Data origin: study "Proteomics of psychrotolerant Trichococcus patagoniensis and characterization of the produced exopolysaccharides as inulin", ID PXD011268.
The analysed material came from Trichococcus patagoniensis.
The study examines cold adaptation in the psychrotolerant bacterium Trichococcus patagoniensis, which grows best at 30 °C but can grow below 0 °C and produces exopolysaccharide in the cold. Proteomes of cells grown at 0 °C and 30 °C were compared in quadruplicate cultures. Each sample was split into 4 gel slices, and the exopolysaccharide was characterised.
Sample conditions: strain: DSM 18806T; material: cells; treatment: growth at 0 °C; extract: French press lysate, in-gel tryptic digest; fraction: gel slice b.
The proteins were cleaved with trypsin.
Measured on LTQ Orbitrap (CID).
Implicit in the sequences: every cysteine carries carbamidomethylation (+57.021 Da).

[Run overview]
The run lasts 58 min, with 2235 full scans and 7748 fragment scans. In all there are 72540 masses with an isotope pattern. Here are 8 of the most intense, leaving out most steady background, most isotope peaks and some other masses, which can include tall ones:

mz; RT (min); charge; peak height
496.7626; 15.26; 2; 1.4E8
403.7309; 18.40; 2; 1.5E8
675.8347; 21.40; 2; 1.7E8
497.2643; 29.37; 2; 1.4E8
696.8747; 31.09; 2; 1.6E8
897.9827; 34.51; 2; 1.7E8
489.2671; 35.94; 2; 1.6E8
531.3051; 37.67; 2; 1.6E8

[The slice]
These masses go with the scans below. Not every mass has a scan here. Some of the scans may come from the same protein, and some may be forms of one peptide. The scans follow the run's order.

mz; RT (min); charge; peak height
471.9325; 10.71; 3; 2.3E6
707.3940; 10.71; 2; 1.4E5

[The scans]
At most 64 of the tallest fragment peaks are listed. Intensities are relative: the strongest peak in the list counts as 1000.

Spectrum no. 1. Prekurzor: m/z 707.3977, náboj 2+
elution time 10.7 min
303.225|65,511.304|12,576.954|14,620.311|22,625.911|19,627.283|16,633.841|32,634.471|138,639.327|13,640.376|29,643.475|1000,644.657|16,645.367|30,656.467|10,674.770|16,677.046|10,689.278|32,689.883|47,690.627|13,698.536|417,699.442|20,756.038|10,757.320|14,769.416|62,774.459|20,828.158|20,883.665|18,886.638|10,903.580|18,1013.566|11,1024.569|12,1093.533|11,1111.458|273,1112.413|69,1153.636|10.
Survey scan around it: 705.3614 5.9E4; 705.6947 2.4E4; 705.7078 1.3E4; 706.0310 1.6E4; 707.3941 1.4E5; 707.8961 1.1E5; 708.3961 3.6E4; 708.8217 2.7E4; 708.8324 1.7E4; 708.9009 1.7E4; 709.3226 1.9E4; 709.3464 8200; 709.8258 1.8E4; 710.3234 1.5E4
Peptide matches:
1. LIQREENLDRK, fairly high
Identified fragments:
y2	303.23
b5	640.38
y5	645.37
b6	769.42
b9-H2O	1093.53

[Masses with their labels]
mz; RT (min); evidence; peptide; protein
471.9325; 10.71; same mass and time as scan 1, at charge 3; LIQREENLDRK; rny
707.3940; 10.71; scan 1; LIQREENLDRK; rny